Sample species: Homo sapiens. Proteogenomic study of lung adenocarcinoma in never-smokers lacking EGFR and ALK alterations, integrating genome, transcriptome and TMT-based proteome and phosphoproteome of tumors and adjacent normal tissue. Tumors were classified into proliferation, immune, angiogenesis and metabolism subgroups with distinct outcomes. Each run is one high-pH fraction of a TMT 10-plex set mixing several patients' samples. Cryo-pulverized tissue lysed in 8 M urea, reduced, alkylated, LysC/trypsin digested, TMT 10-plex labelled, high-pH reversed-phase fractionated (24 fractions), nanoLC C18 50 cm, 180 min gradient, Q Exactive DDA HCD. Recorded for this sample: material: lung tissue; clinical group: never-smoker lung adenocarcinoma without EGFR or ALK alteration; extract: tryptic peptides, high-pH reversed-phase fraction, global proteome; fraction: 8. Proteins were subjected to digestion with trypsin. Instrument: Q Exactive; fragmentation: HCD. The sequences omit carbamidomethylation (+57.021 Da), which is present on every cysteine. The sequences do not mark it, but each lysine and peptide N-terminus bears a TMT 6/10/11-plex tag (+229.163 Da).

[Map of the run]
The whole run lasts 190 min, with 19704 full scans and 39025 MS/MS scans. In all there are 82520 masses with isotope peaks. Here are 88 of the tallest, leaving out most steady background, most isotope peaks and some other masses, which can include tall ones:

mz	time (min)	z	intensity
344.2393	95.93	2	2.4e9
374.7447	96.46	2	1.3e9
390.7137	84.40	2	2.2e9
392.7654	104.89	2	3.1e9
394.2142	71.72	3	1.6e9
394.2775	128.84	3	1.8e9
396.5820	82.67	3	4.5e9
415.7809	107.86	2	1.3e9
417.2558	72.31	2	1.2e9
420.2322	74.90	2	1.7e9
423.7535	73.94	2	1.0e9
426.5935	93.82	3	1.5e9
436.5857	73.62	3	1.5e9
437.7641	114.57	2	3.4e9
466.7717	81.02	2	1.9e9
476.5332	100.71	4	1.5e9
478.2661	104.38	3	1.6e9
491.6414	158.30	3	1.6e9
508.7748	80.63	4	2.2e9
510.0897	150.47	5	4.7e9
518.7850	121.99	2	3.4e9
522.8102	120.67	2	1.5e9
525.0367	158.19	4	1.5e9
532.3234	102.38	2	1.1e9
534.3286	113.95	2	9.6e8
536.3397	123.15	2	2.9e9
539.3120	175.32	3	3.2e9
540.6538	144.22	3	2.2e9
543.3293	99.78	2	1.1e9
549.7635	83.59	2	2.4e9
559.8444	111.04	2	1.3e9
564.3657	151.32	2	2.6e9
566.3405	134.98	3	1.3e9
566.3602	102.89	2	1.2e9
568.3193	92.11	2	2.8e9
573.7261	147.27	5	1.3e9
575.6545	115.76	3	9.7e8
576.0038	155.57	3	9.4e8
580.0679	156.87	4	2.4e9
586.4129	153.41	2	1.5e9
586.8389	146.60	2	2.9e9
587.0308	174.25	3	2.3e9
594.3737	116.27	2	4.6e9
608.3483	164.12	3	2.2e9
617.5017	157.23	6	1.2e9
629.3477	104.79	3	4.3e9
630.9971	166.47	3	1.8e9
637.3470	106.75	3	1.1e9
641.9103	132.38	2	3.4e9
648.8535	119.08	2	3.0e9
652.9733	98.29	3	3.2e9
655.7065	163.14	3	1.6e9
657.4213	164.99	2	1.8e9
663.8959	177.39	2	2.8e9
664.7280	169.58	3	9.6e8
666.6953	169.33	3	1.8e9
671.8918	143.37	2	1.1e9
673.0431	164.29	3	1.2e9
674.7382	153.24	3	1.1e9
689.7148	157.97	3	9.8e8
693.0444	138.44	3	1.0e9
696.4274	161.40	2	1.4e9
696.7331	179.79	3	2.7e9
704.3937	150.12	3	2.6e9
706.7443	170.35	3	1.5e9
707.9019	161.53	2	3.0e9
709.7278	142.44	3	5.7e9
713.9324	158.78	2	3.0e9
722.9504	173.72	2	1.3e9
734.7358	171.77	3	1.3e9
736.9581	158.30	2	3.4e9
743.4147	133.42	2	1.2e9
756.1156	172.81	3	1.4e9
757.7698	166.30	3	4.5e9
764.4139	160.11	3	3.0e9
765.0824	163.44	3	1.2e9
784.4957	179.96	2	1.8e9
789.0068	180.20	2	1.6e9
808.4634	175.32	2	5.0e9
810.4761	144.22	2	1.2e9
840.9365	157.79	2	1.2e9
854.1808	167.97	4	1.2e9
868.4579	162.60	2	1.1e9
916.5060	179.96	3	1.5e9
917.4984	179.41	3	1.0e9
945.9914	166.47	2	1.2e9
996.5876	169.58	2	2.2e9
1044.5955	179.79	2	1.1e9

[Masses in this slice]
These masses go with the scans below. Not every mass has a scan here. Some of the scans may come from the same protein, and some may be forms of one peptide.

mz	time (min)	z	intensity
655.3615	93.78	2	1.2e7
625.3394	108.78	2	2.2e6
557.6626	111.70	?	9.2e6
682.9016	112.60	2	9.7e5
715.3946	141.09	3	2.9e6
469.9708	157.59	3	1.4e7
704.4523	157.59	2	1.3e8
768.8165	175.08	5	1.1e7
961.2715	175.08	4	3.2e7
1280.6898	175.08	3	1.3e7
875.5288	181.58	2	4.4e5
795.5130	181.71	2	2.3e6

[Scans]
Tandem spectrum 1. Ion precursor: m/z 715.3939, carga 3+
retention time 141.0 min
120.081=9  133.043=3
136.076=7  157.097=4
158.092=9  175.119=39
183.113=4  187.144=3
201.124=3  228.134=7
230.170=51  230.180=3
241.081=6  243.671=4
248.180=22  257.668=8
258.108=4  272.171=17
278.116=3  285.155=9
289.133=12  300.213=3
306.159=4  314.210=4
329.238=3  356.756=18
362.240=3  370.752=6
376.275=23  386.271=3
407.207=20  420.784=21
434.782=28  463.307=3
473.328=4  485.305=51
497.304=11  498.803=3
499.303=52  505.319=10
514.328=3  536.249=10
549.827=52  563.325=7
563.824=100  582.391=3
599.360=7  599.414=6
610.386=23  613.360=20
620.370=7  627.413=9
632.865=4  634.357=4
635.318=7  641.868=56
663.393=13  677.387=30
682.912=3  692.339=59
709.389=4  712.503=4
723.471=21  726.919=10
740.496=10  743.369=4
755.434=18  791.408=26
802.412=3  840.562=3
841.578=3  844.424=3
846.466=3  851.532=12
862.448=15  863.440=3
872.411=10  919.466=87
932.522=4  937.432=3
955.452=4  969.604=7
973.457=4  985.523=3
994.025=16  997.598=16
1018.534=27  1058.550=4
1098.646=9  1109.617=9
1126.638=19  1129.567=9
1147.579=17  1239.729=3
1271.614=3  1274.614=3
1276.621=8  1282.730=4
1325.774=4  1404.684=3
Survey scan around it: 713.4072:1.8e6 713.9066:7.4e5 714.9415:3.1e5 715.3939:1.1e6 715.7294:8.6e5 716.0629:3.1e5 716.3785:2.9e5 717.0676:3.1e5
Ions assigned: 175.119 -> y1, 306.159 -> y2, 407.207 -> y3, 536.249 -> y4, 635.318 -> y5, 692.339 -> y6, 791.408 -> y7, 862.448 -> y8, 919.466 -> y9, 1018.534 -> y10, 1147.579 -> y11, 1276.621 -> y12, 1404.684 -> y13, 386.271 -> b1, 514.328 -> b2, 257.668 -> b2 2+, 627.413 -> b3, 314.210 -> b3 2+, 740.496 -> b4, 370.752 -> b4 2+, 434.782 -> b5 2+, 997.598 -> b6, 499.303 -> b6 2+, 1126.638 -> b7, 563.824 -> b7 2+, 613.360 -> b8 2+, 1282.730 -> b9, 641.868 -> b9 2+, 677.387 -> b10 2+, 726.919 -> b11 2+, 755.434 -> b12 2+, 985.523 -> b16 2+, 158.092 -> y1-NH3, 289.133 -> y2-NH3, 1129.567 -> y11-H2O, 497.304 -> b2-NH3, 610.386 -> b3-NH3, 723.471 -> b4-NH3, 362.240 -> b4-NH3 2+, 851.532 -> b5-NH3, 1109.617 -> b7-NH3, 632.865 -> b9-H2O 2+, 599.414 -> a3, 712.503 -> a4, 969.604 -> a6, 1098.646 -> a7, 709.389 -> parent-H2O 3+, 157.097 -> internal VG, 228.134 -> internal VGA, 258.108 -> internal QE, 285.155 -> internal GAVG, 230.170 -> cleaved tag
Putative peptide: RQLLQEEVGAVGVETMR
Probability correct: 99%
From: Probable D-lactate dehydrogenase, mitochondrial (LDHD, Q86WU2)

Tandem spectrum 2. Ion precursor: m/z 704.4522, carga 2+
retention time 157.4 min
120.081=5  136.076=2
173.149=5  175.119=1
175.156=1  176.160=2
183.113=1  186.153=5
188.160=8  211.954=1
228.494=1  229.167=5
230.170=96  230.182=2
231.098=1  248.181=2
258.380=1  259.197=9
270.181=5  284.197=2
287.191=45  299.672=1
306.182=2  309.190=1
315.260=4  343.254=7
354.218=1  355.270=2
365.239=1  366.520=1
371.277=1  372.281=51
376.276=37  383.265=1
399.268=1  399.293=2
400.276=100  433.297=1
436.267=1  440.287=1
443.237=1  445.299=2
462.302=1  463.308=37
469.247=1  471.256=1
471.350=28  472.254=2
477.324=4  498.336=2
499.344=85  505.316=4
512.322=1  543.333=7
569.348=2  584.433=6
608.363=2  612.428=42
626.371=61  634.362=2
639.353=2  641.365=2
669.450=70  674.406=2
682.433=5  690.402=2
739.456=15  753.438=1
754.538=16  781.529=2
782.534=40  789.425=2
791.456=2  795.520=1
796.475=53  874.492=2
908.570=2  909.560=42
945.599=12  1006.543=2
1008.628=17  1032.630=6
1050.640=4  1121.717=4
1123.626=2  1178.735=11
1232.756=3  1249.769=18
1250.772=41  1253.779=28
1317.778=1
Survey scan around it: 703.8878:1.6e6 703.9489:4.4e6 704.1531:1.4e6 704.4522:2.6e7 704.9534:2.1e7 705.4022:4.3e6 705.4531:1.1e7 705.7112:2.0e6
Ions assigned: 376.276 -> y1, 463.308 -> y2, 626.371 -> y3, 739.456 -> y4, 796.475 -> y5, 909.560 -> y6, 1008.628 -> y7, 1121.717 -> y8, 287.191 -> b1, 400.276 -> b2, 499.344 -> b3, 612.428 -> b4, 669.450 -> b5, 782.534 -> b6, 945.599 -> b7, 1032.630 -> b8, 445.299 -> y2-H2O, 608.363 -> y3-H2O, 259.197 -> a1, 372.281 -> a2, 471.350 -> a3, 584.433 -> a4, 754.538 -> a6, 270.181 -> internal VLG, 284.197 -> internal LGI, 383.265 -> internal LVLG, 136.076 -> immonium Y, 230.170 -> cleaved tag
Putative peptide: GLVLGIYSK
Probability correct: 99%
From: Cytosol aminopeptidase (LAP3, P28838)
Likely co-fragmented peptide: IAEFTTNLTEEEEK (3+, m/z 704.71): 505.316 -> y2, 543.333 -> b3, 634.362 -> y3, 690.402 -> b4, 1006.543 -> b7

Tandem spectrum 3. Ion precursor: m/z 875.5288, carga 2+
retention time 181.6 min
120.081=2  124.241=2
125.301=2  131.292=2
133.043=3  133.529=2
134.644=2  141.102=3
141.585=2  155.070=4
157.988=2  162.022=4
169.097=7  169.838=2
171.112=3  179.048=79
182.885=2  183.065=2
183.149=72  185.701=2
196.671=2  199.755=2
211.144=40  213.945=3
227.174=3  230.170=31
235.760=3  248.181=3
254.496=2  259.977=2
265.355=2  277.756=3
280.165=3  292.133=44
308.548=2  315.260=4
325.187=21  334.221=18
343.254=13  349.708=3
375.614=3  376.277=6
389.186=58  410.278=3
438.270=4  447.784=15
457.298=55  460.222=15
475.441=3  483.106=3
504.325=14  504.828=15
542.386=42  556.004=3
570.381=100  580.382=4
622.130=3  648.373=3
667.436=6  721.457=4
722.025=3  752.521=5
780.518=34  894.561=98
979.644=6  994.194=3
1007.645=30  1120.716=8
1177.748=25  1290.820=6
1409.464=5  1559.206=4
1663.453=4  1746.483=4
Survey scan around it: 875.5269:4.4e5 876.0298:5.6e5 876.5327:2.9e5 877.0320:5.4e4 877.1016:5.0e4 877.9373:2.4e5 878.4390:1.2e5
Ions assigned: 179.048 -> y1, 292.133 -> y2, 389.186 -> y3, 460.222 -> y4, 343.254 -> b1, 457.298 -> b2, 570.381 -> b3, 667.436 -> b4, 780.518 -> b5, 894.561 -> b6, 1007.645 -> b7, 1177.748 -> b9, 315.260 -> a1, 542.386 -> a3, 752.521 -> a5, 979.644 -> a7, 141.102 -> internal AP-CO, 169.097 -> internal AP, 171.112 -> internal IG, 183.149 -> internal LP-CO, 211.144 -> internal LP, 227.174 -> internal II, 325.187 -> internal NLP, 438.270 -> internal NLPI, 133.043 -> immonium C(cam), 230.170 -> cleaved tag
Putative peptide: LNLPINIIGLAPLC
Probability correct: 99%
From: Cytosol aminopeptidase (LAP3, P28838)

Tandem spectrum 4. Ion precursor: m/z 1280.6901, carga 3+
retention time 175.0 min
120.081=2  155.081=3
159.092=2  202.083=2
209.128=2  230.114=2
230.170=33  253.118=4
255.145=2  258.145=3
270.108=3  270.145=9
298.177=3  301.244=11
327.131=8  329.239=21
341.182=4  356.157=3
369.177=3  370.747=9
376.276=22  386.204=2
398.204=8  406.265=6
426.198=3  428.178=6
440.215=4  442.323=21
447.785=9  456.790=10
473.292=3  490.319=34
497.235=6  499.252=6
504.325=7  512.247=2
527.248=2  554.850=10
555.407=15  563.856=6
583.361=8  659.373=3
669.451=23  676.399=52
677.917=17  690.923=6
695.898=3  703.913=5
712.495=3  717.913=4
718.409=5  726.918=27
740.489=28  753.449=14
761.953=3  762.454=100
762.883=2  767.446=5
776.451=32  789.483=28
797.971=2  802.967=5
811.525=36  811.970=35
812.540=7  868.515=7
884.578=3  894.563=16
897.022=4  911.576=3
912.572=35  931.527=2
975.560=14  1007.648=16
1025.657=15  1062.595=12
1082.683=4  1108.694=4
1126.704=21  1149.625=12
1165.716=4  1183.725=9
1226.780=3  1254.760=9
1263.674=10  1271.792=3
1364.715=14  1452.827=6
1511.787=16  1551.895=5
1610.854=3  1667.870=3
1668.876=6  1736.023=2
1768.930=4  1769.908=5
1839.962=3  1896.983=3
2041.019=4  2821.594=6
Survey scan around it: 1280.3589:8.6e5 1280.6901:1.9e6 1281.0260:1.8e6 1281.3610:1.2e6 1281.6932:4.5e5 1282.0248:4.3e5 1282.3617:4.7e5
Ions assigned: 376.276 -> y1, 490.319 -> y2, 676.399 -> y3, 789.483 -> y4, 975.560 -> y5, 1062.595 -> y6, 1149.625 -> y7, 1263.674 -> y8, 1364.715 -> y9, 1511.787 -> y10, 1610.854 -> y11, 1667.870 -> y12, 1768.930 -> y13, 1839.962 -> y14, 1896.983 -> y15, 2041.019 -> y17, 329.239 -> b1, 442.323 -> b2, 555.407 -> b3, 669.451 -> b4, 740.489 -> b5, 811.525 -> b6, 912.572 -> b7, 1025.657 -> b8, 1126.704 -> b9, 1183.725 -> b10, 1254.760 -> b11, 473.292 -> y2-NH3, 659.373 -> y3-NH3, 894.563 -> b7-H2O, 1007.648 -> b8-H2O, 1108.694 -> b9-H2O, 1165.716 -> b10-H2O, 1452.827 -> b13-CH4SO, 1551.895 -> b14-CH4SO, 1736.023 -> b16-CH4SO, 301.244 -> a1, 712.495 -> a5, 884.578 -> a7, 202.083 -> internal NS, 230.114 -> internal TGA, 258.145 -> internal LGS, 120.081 -> immonium F, 159.092 -> immonium W, 230.170 -> cleaved tag, 1668.876 -> y12 M+1
Putative peptide: VILNAATLTGAM[Oxidation]DVALGSGATGVFTNSSWLWNK
Probability correct: 99%
From: Cytosol aminopeptidase (LAP3, P28838)

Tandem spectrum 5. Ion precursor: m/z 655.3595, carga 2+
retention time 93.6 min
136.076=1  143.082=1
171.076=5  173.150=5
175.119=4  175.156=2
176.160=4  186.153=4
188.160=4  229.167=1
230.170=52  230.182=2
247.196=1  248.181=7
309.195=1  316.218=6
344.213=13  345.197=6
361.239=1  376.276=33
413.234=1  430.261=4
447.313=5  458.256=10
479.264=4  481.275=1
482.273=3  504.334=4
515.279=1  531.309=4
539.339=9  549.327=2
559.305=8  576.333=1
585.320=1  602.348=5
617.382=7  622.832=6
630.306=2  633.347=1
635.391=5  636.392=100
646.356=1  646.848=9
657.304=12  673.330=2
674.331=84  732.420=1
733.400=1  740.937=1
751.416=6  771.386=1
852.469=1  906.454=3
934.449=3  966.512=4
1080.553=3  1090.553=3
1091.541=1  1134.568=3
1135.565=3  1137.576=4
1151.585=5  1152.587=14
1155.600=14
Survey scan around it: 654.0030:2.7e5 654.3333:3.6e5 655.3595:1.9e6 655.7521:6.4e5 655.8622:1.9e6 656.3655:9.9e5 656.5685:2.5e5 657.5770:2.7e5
Ions assigned: 376.276 -> y1, 539.339 -> y2, 636.392 -> y3, 751.416 -> y4, 852.469 -> y5, 966.512 -> y6, 344.213 -> b1, 458.256 -> b2, 559.305 -> b3, 674.331 -> b4, 771.386 -> b5, 934.449 -> b6, 657.304 -> b4-NH3, 316.218 -> a1, 430.261 -> a2, 531.309 -> a3, 906.454 -> a6, 646.356 -> parent-H2O 2+, 646.848 -> parent-NH3 2+, 136.076 -> immonium Y, 230.170 -> cleaved tag
Putative peptide: NNTDPYK
Probability correct: 99%
From: Nuclear pore complex protein Nup93 (NUP93, Q8N1F7)

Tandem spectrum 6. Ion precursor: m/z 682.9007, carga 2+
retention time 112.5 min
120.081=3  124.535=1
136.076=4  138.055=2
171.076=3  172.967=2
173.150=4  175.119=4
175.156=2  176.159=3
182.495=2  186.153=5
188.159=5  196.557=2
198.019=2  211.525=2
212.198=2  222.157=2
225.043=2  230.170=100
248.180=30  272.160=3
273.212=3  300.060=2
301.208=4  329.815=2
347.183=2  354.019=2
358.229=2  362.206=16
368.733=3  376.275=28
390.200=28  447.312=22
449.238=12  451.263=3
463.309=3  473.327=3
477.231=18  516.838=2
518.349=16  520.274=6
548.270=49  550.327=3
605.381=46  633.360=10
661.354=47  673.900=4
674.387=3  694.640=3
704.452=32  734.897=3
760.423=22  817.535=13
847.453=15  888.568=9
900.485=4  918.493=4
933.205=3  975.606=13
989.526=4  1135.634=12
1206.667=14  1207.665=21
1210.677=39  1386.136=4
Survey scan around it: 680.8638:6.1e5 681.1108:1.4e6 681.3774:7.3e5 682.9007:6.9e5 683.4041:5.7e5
Ions assigned: 376.275 -> y1, 447.312 -> y2, 518.349 -> y3, 605.381 -> y4, 704.452 -> y5, 817.535 -> y6, 888.568 -> y7, 975.606 -> y8, 390.200 -> b1, 477.231 -> b2, 548.270 -> b3, 661.354 -> b4, 760.423 -> b5, 847.453 -> b6, 918.493 -> b7, 989.526 -> b8, 900.485 -> b7-H2O, 362.206 -> a1, 449.238 -> a2, 520.274 -> a3, 633.360 -> a4, 673.900 -> parent-H2O 2+, 674.387 -> parent-NH3 2+, 272.160 -> internal SAI, 230.170 -> cleaved tag
Putative peptide: CSAIVSAAK
Probability correct: 99%
From: Cytosol aminopeptidase (LAP3, P28838)

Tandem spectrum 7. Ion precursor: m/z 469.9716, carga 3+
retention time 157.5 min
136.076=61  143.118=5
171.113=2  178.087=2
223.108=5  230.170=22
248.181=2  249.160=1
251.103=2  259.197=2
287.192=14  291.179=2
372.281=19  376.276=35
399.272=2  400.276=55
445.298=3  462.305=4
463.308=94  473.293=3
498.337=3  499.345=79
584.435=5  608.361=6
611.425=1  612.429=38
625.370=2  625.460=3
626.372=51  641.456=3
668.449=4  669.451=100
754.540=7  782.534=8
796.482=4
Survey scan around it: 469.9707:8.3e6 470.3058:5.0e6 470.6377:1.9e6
Same neutral mass as scan 2, in a different charge state and at about the same time. Recurring here: scan 2's b3, b4, b5, b6, y1, y2, y3 and y5.
Ions assigned: 376.276 -> y1, 463.308 -> y2, 626.372 -> y3, 796.482 -> y5, 287.192 -> b1, 400.276 -> b2, 499.345 -> b3, 612.429 -> b4, 669.451 -> b5, 782.534 -> b6, 445.298 -> y2-H2O, 608.361 -> y3-H2O, 259.197 -> a1, 372.281 -> a2, 584.435 -> a4, 641.456 -> a5, 754.540 -> a6, 143.118 -> internal LG-CO, 171.113 -> internal LG, 223.108 -> internal YS-CO, 251.103 -> internal YS, 136.076 -> immonium Y, 230.170 -> cleaved tag
Putative peptide: GLVLGIYSK
Probability correct: 99%
From: Cytosol aminopeptidase (LAP3, P28838)

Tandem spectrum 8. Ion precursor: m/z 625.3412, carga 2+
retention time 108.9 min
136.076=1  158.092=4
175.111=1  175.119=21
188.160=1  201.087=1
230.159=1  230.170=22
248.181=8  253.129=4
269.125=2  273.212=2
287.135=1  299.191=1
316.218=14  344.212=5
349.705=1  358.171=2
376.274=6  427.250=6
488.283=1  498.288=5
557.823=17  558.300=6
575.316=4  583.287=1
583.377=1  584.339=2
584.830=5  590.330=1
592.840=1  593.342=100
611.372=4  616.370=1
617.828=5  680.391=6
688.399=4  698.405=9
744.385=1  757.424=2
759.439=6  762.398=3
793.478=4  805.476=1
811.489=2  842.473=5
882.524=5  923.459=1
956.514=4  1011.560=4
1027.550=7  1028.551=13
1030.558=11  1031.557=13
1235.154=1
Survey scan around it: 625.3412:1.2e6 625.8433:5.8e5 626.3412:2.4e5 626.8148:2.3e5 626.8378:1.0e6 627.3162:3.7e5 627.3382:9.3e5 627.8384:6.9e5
Ions assigned: 175.119 -> y1, 488.283 -> y4, 575.316 -> y5, 688.399 -> y6, 759.439 -> y7, 344.212 -> b1, 762.398 -> b5, 158.092 -> y1-NH3, 287.135 -> y2-NH3, 358.171 -> y3-NH3, 842.473 -> y8-CH4SO, 427.250 -> b2-CH4SO, 498.288 -> b3-CH4SO, 611.372 -> b4-CH4SO, 698.405 -> b5-CH4SO, 744.385 -> b5-H2O, 811.489 -> b6-CH4SO, 882.524 -> b7-CH4SO, 316.218 -> a1, 593.342 -> parent-CH4SO 2+, 230.170 -> cleaved tag
Putative peptide: NM[Oxidation]ALSIAER
Probability correct: 99%
From: Nuclear pore complex protein Nup93 (NUP93, Q8N1F7)

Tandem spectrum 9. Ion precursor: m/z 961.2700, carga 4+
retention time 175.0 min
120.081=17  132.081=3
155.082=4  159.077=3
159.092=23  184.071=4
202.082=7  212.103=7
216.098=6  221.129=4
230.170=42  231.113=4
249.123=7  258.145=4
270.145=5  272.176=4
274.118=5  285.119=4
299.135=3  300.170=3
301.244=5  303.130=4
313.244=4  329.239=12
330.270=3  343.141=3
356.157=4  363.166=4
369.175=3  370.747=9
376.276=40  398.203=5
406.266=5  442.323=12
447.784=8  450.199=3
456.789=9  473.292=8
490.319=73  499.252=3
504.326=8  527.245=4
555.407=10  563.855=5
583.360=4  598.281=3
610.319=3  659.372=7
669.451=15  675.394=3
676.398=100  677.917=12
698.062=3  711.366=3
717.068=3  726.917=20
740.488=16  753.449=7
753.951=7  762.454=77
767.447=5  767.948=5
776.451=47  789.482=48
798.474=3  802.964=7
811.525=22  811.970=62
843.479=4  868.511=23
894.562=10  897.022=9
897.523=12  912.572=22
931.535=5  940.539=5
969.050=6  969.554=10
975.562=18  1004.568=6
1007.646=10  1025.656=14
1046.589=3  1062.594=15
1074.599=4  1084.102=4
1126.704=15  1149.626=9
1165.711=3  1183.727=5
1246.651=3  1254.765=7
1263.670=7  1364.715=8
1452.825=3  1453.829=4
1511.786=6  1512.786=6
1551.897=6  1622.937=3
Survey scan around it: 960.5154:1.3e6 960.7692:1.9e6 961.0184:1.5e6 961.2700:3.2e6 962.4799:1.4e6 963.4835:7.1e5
Ions assigned: 376.276 -> y1, 490.319 -> y2, 676.398 -> y3, 789.482 -> y4, 975.562 -> y5, 1062.594 -> y6, 1149.626 -> y7, 1263.670 -> y8, 1364.715 -> y9, 1511.786 -> y10, 329.239 -> b1, 442.323 -> b2, 555.407 -> b3, 669.451 -> b4, 740.488 -> b5, 811.525 -> b6, 912.572 -> b7, 1025.656 -> b8, 1126.704 -> b9, 1183.727 -> b10, 1254.765 -> b11, 473.292 -> y2-NH3, 659.372 -> y3-NH3, 1246.651 -> y8-NH3, 894.562 -> b7-H2O, 1007.646 -> b8-H2O, 1165.711 -> b10-H2O, 1452.825 -> b13-CH4SO, 1551.897 -> b14-CH4SO, 1622.937 -> b15-CH4SO, 301.244 -> a1, 159.077 -> internal TG, 184.071 -> internal NS-H2O, 202.082 -> internal NS, 216.098 -> internal TN, 221.129 -> internal FT-CO, 231.113 -> internal FT-H2O, 249.123 -> internal FT, 258.145 -> internal LGS, 272.176 -> internal WL-CO, 274.118 -> internal SW, 285.119 -> internal TNS-H2O, 300.170 -> internal WL, 303.130 -> internal TNS, 363.166 -> internal FTN, 450.199 -> internal FTNS, 120.081 -> immonium F, 159.092 -> immonium W, 230.170 -> cleaved tag, 1453.829 -> b13-CH4SO M+1, 1512.786 -> y10 M+1
Putative peptide: VILNAATLTGAM[Oxidation]DVALGSGATGVFTNSSWLWNK selected as M+2
Probability correct: 99%
From: Cytosol aminopeptidase (LAP3, P28838)

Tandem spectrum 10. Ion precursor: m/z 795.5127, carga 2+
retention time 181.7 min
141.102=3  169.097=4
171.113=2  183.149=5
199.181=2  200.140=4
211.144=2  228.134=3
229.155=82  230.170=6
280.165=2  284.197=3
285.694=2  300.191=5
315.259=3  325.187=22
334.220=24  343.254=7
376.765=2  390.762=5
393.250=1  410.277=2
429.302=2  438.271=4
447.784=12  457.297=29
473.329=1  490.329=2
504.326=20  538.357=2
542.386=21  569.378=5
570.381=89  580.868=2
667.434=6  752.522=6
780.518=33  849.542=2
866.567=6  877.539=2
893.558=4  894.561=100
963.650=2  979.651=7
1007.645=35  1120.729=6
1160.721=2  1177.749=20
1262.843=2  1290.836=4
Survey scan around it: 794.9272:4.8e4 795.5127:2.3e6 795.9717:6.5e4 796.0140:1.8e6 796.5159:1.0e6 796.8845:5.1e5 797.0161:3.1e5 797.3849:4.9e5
Compared with scan 3, this peptide measures about 160.03 Da lighter. Shared peaks include scan 3's b1, b2, b3, b4, b5, b6, b7 and b9. Shifted by that mass: that scan's y3 to 229.155 (y2 here), y4 to 300.191 (y3 here).
Ions assigned: 229.155 -> y2, 300.191 -> y3, 343.254 -> b1, 457.297 -> b2, 570.381 -> b3, 667.434 -> b4, 780.518 -> b5, 894.561 -> b6, 1007.645 -> b7, 1120.729 -> b8, 1177.749 -> b9, 1290.836 -> b10, 211.144 -> y2-H2O, 877.539 -> b6-NH3, 1160.721 -> b9-NH3, 315.259 -> a1, 429.302 -> a2, 542.386 -> a3, 752.522 -> a5, 866.567 -> a6, 979.651 -> a7, 1262.843 -> a10, 141.102 -> internal AP-CO, 169.097 -> internal AP, 171.113 -> internal IG, 200.140 -> internal NL-CO, 228.134 -> internal NL, 284.197 -> internal IIG, 325.187 -> internal NLP, 438.271 -> internal NLPI, 230.170 -> cleaved tag
Putative peptide: LNLPINIIGLAPL
Probability correct: 99%
From: Cytosol aminopeptidase (LAP3, P28838)

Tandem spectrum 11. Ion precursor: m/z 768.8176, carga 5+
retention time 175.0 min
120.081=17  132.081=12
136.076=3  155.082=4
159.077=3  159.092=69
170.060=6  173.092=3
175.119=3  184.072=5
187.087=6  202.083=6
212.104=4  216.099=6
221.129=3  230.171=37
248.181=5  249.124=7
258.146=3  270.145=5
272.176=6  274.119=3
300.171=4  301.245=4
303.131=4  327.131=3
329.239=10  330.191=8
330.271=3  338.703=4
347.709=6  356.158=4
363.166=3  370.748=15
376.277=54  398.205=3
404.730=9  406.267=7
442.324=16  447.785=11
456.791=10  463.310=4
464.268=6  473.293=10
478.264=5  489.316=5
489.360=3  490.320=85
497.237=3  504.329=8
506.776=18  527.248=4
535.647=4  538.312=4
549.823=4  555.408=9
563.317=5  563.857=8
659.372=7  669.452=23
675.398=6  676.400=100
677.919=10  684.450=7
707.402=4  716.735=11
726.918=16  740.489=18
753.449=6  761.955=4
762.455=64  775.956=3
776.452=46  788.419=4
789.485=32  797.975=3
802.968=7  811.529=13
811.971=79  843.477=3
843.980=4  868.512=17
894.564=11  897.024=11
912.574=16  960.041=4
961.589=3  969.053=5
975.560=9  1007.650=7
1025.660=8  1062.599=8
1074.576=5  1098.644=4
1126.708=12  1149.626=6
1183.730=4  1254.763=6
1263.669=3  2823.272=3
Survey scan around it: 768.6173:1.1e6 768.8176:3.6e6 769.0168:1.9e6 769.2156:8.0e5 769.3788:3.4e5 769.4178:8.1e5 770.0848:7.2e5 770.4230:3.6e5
The same neutral mass as scan 4, at another charge and at about the same time. The peaks in common include that scan's y1, y2, y3, y4, y5, y6, y7 and y8.
Ions assigned: 376.277 -> y1, 490.320 -> y2, 676.400 -> y3, 338.703 -> y3 2+, 789.485 -> y4, 975.560 -> y5, 1062.599 -> y6, 1149.626 -> y7, 1263.669 -> y8, 329.239 -> b1, 442.324 -> b2, 555.408 -> b3, 669.452 -> b4, 740.489 -> b5, 811.529 -> b6, 912.574 -> b7, 1025.660 -> b8, 1126.708 -> b9, 1183.730 -> b10, 1254.763 -> b11, 473.293 -> y2-NH3, 659.372 -> y3-NH3, 330.191 -> y3-NH3 2+, 894.564 -> b7-H2O, 1007.650 -> b8-H2O, 301.245 -> a1, 155.082 -> internal AT-H2O, 159.077 -> internal TG, 173.092 -> internal AT, 184.072 -> internal NS-H2O, 202.083 -> internal NS, 216.099 -> internal TN, 221.129 -> internal FT-CO, 249.124 -> internal FT, 258.146 -> internal LGS, 272.176 -> internal WL-CO, 274.119 -> internal SW, 300.171 -> internal WL, 303.131 -> internal TNS, 363.166 -> internal FTN, 120.081 -> immonium F, 159.092 -> immonium W, 230.171 -> cleaved tag
Putative peptide: VILNAATLTGAM[Oxidation]DVALGSGATGVFTNSSWLWNK
Probability correct: 99%
From: Cytosol aminopeptidase (LAP3, P28838)

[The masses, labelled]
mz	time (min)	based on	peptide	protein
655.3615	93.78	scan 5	NNTDPYK	NUP93
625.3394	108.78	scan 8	NM[Oxidation]ALSIAER	NUP93
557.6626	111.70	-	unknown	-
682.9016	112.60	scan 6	CSAIVSAAK	LAP3
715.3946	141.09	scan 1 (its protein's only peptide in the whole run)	RQLLQEEVGAVGVETMR	LDHD (rests on one peptide)
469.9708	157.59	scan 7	GLVLGIYSK	LAP3
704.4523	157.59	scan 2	GLVLGIYSK	LAP3
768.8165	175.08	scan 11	VILNAATLTGAM[Oxidation]DVALGSGATGVFTNSSWLWNK	LAP3
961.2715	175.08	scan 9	VILNAATLTGAM[Oxidation]DVALGSGATGVFTNSSWLWNK selected as M+2	LAP3
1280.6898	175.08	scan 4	VILNAATLTGAM[Oxidation]DVALGSGATGVFTNSSWLWNK	LAP3
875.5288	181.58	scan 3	LNLPINIIGLAPLC	LAP3
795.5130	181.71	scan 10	LNLPINIIGLAPL	LAP3

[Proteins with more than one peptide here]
- Scans 2, 3, 4, 6, 7, 9, 10 and 11: 5 peptides of Cytosol aminopeptidase (LAP3, P28838). These scans cover residues 35-43, 313-335 and 385-417 of its 519 residues.
- Scans 5 and 8: 2 peptides of Nuclear pore complex protein Nup93 (NUP93, Q8N1F7). These scans cover residues 381-387 and 665-673 of its 819 residues.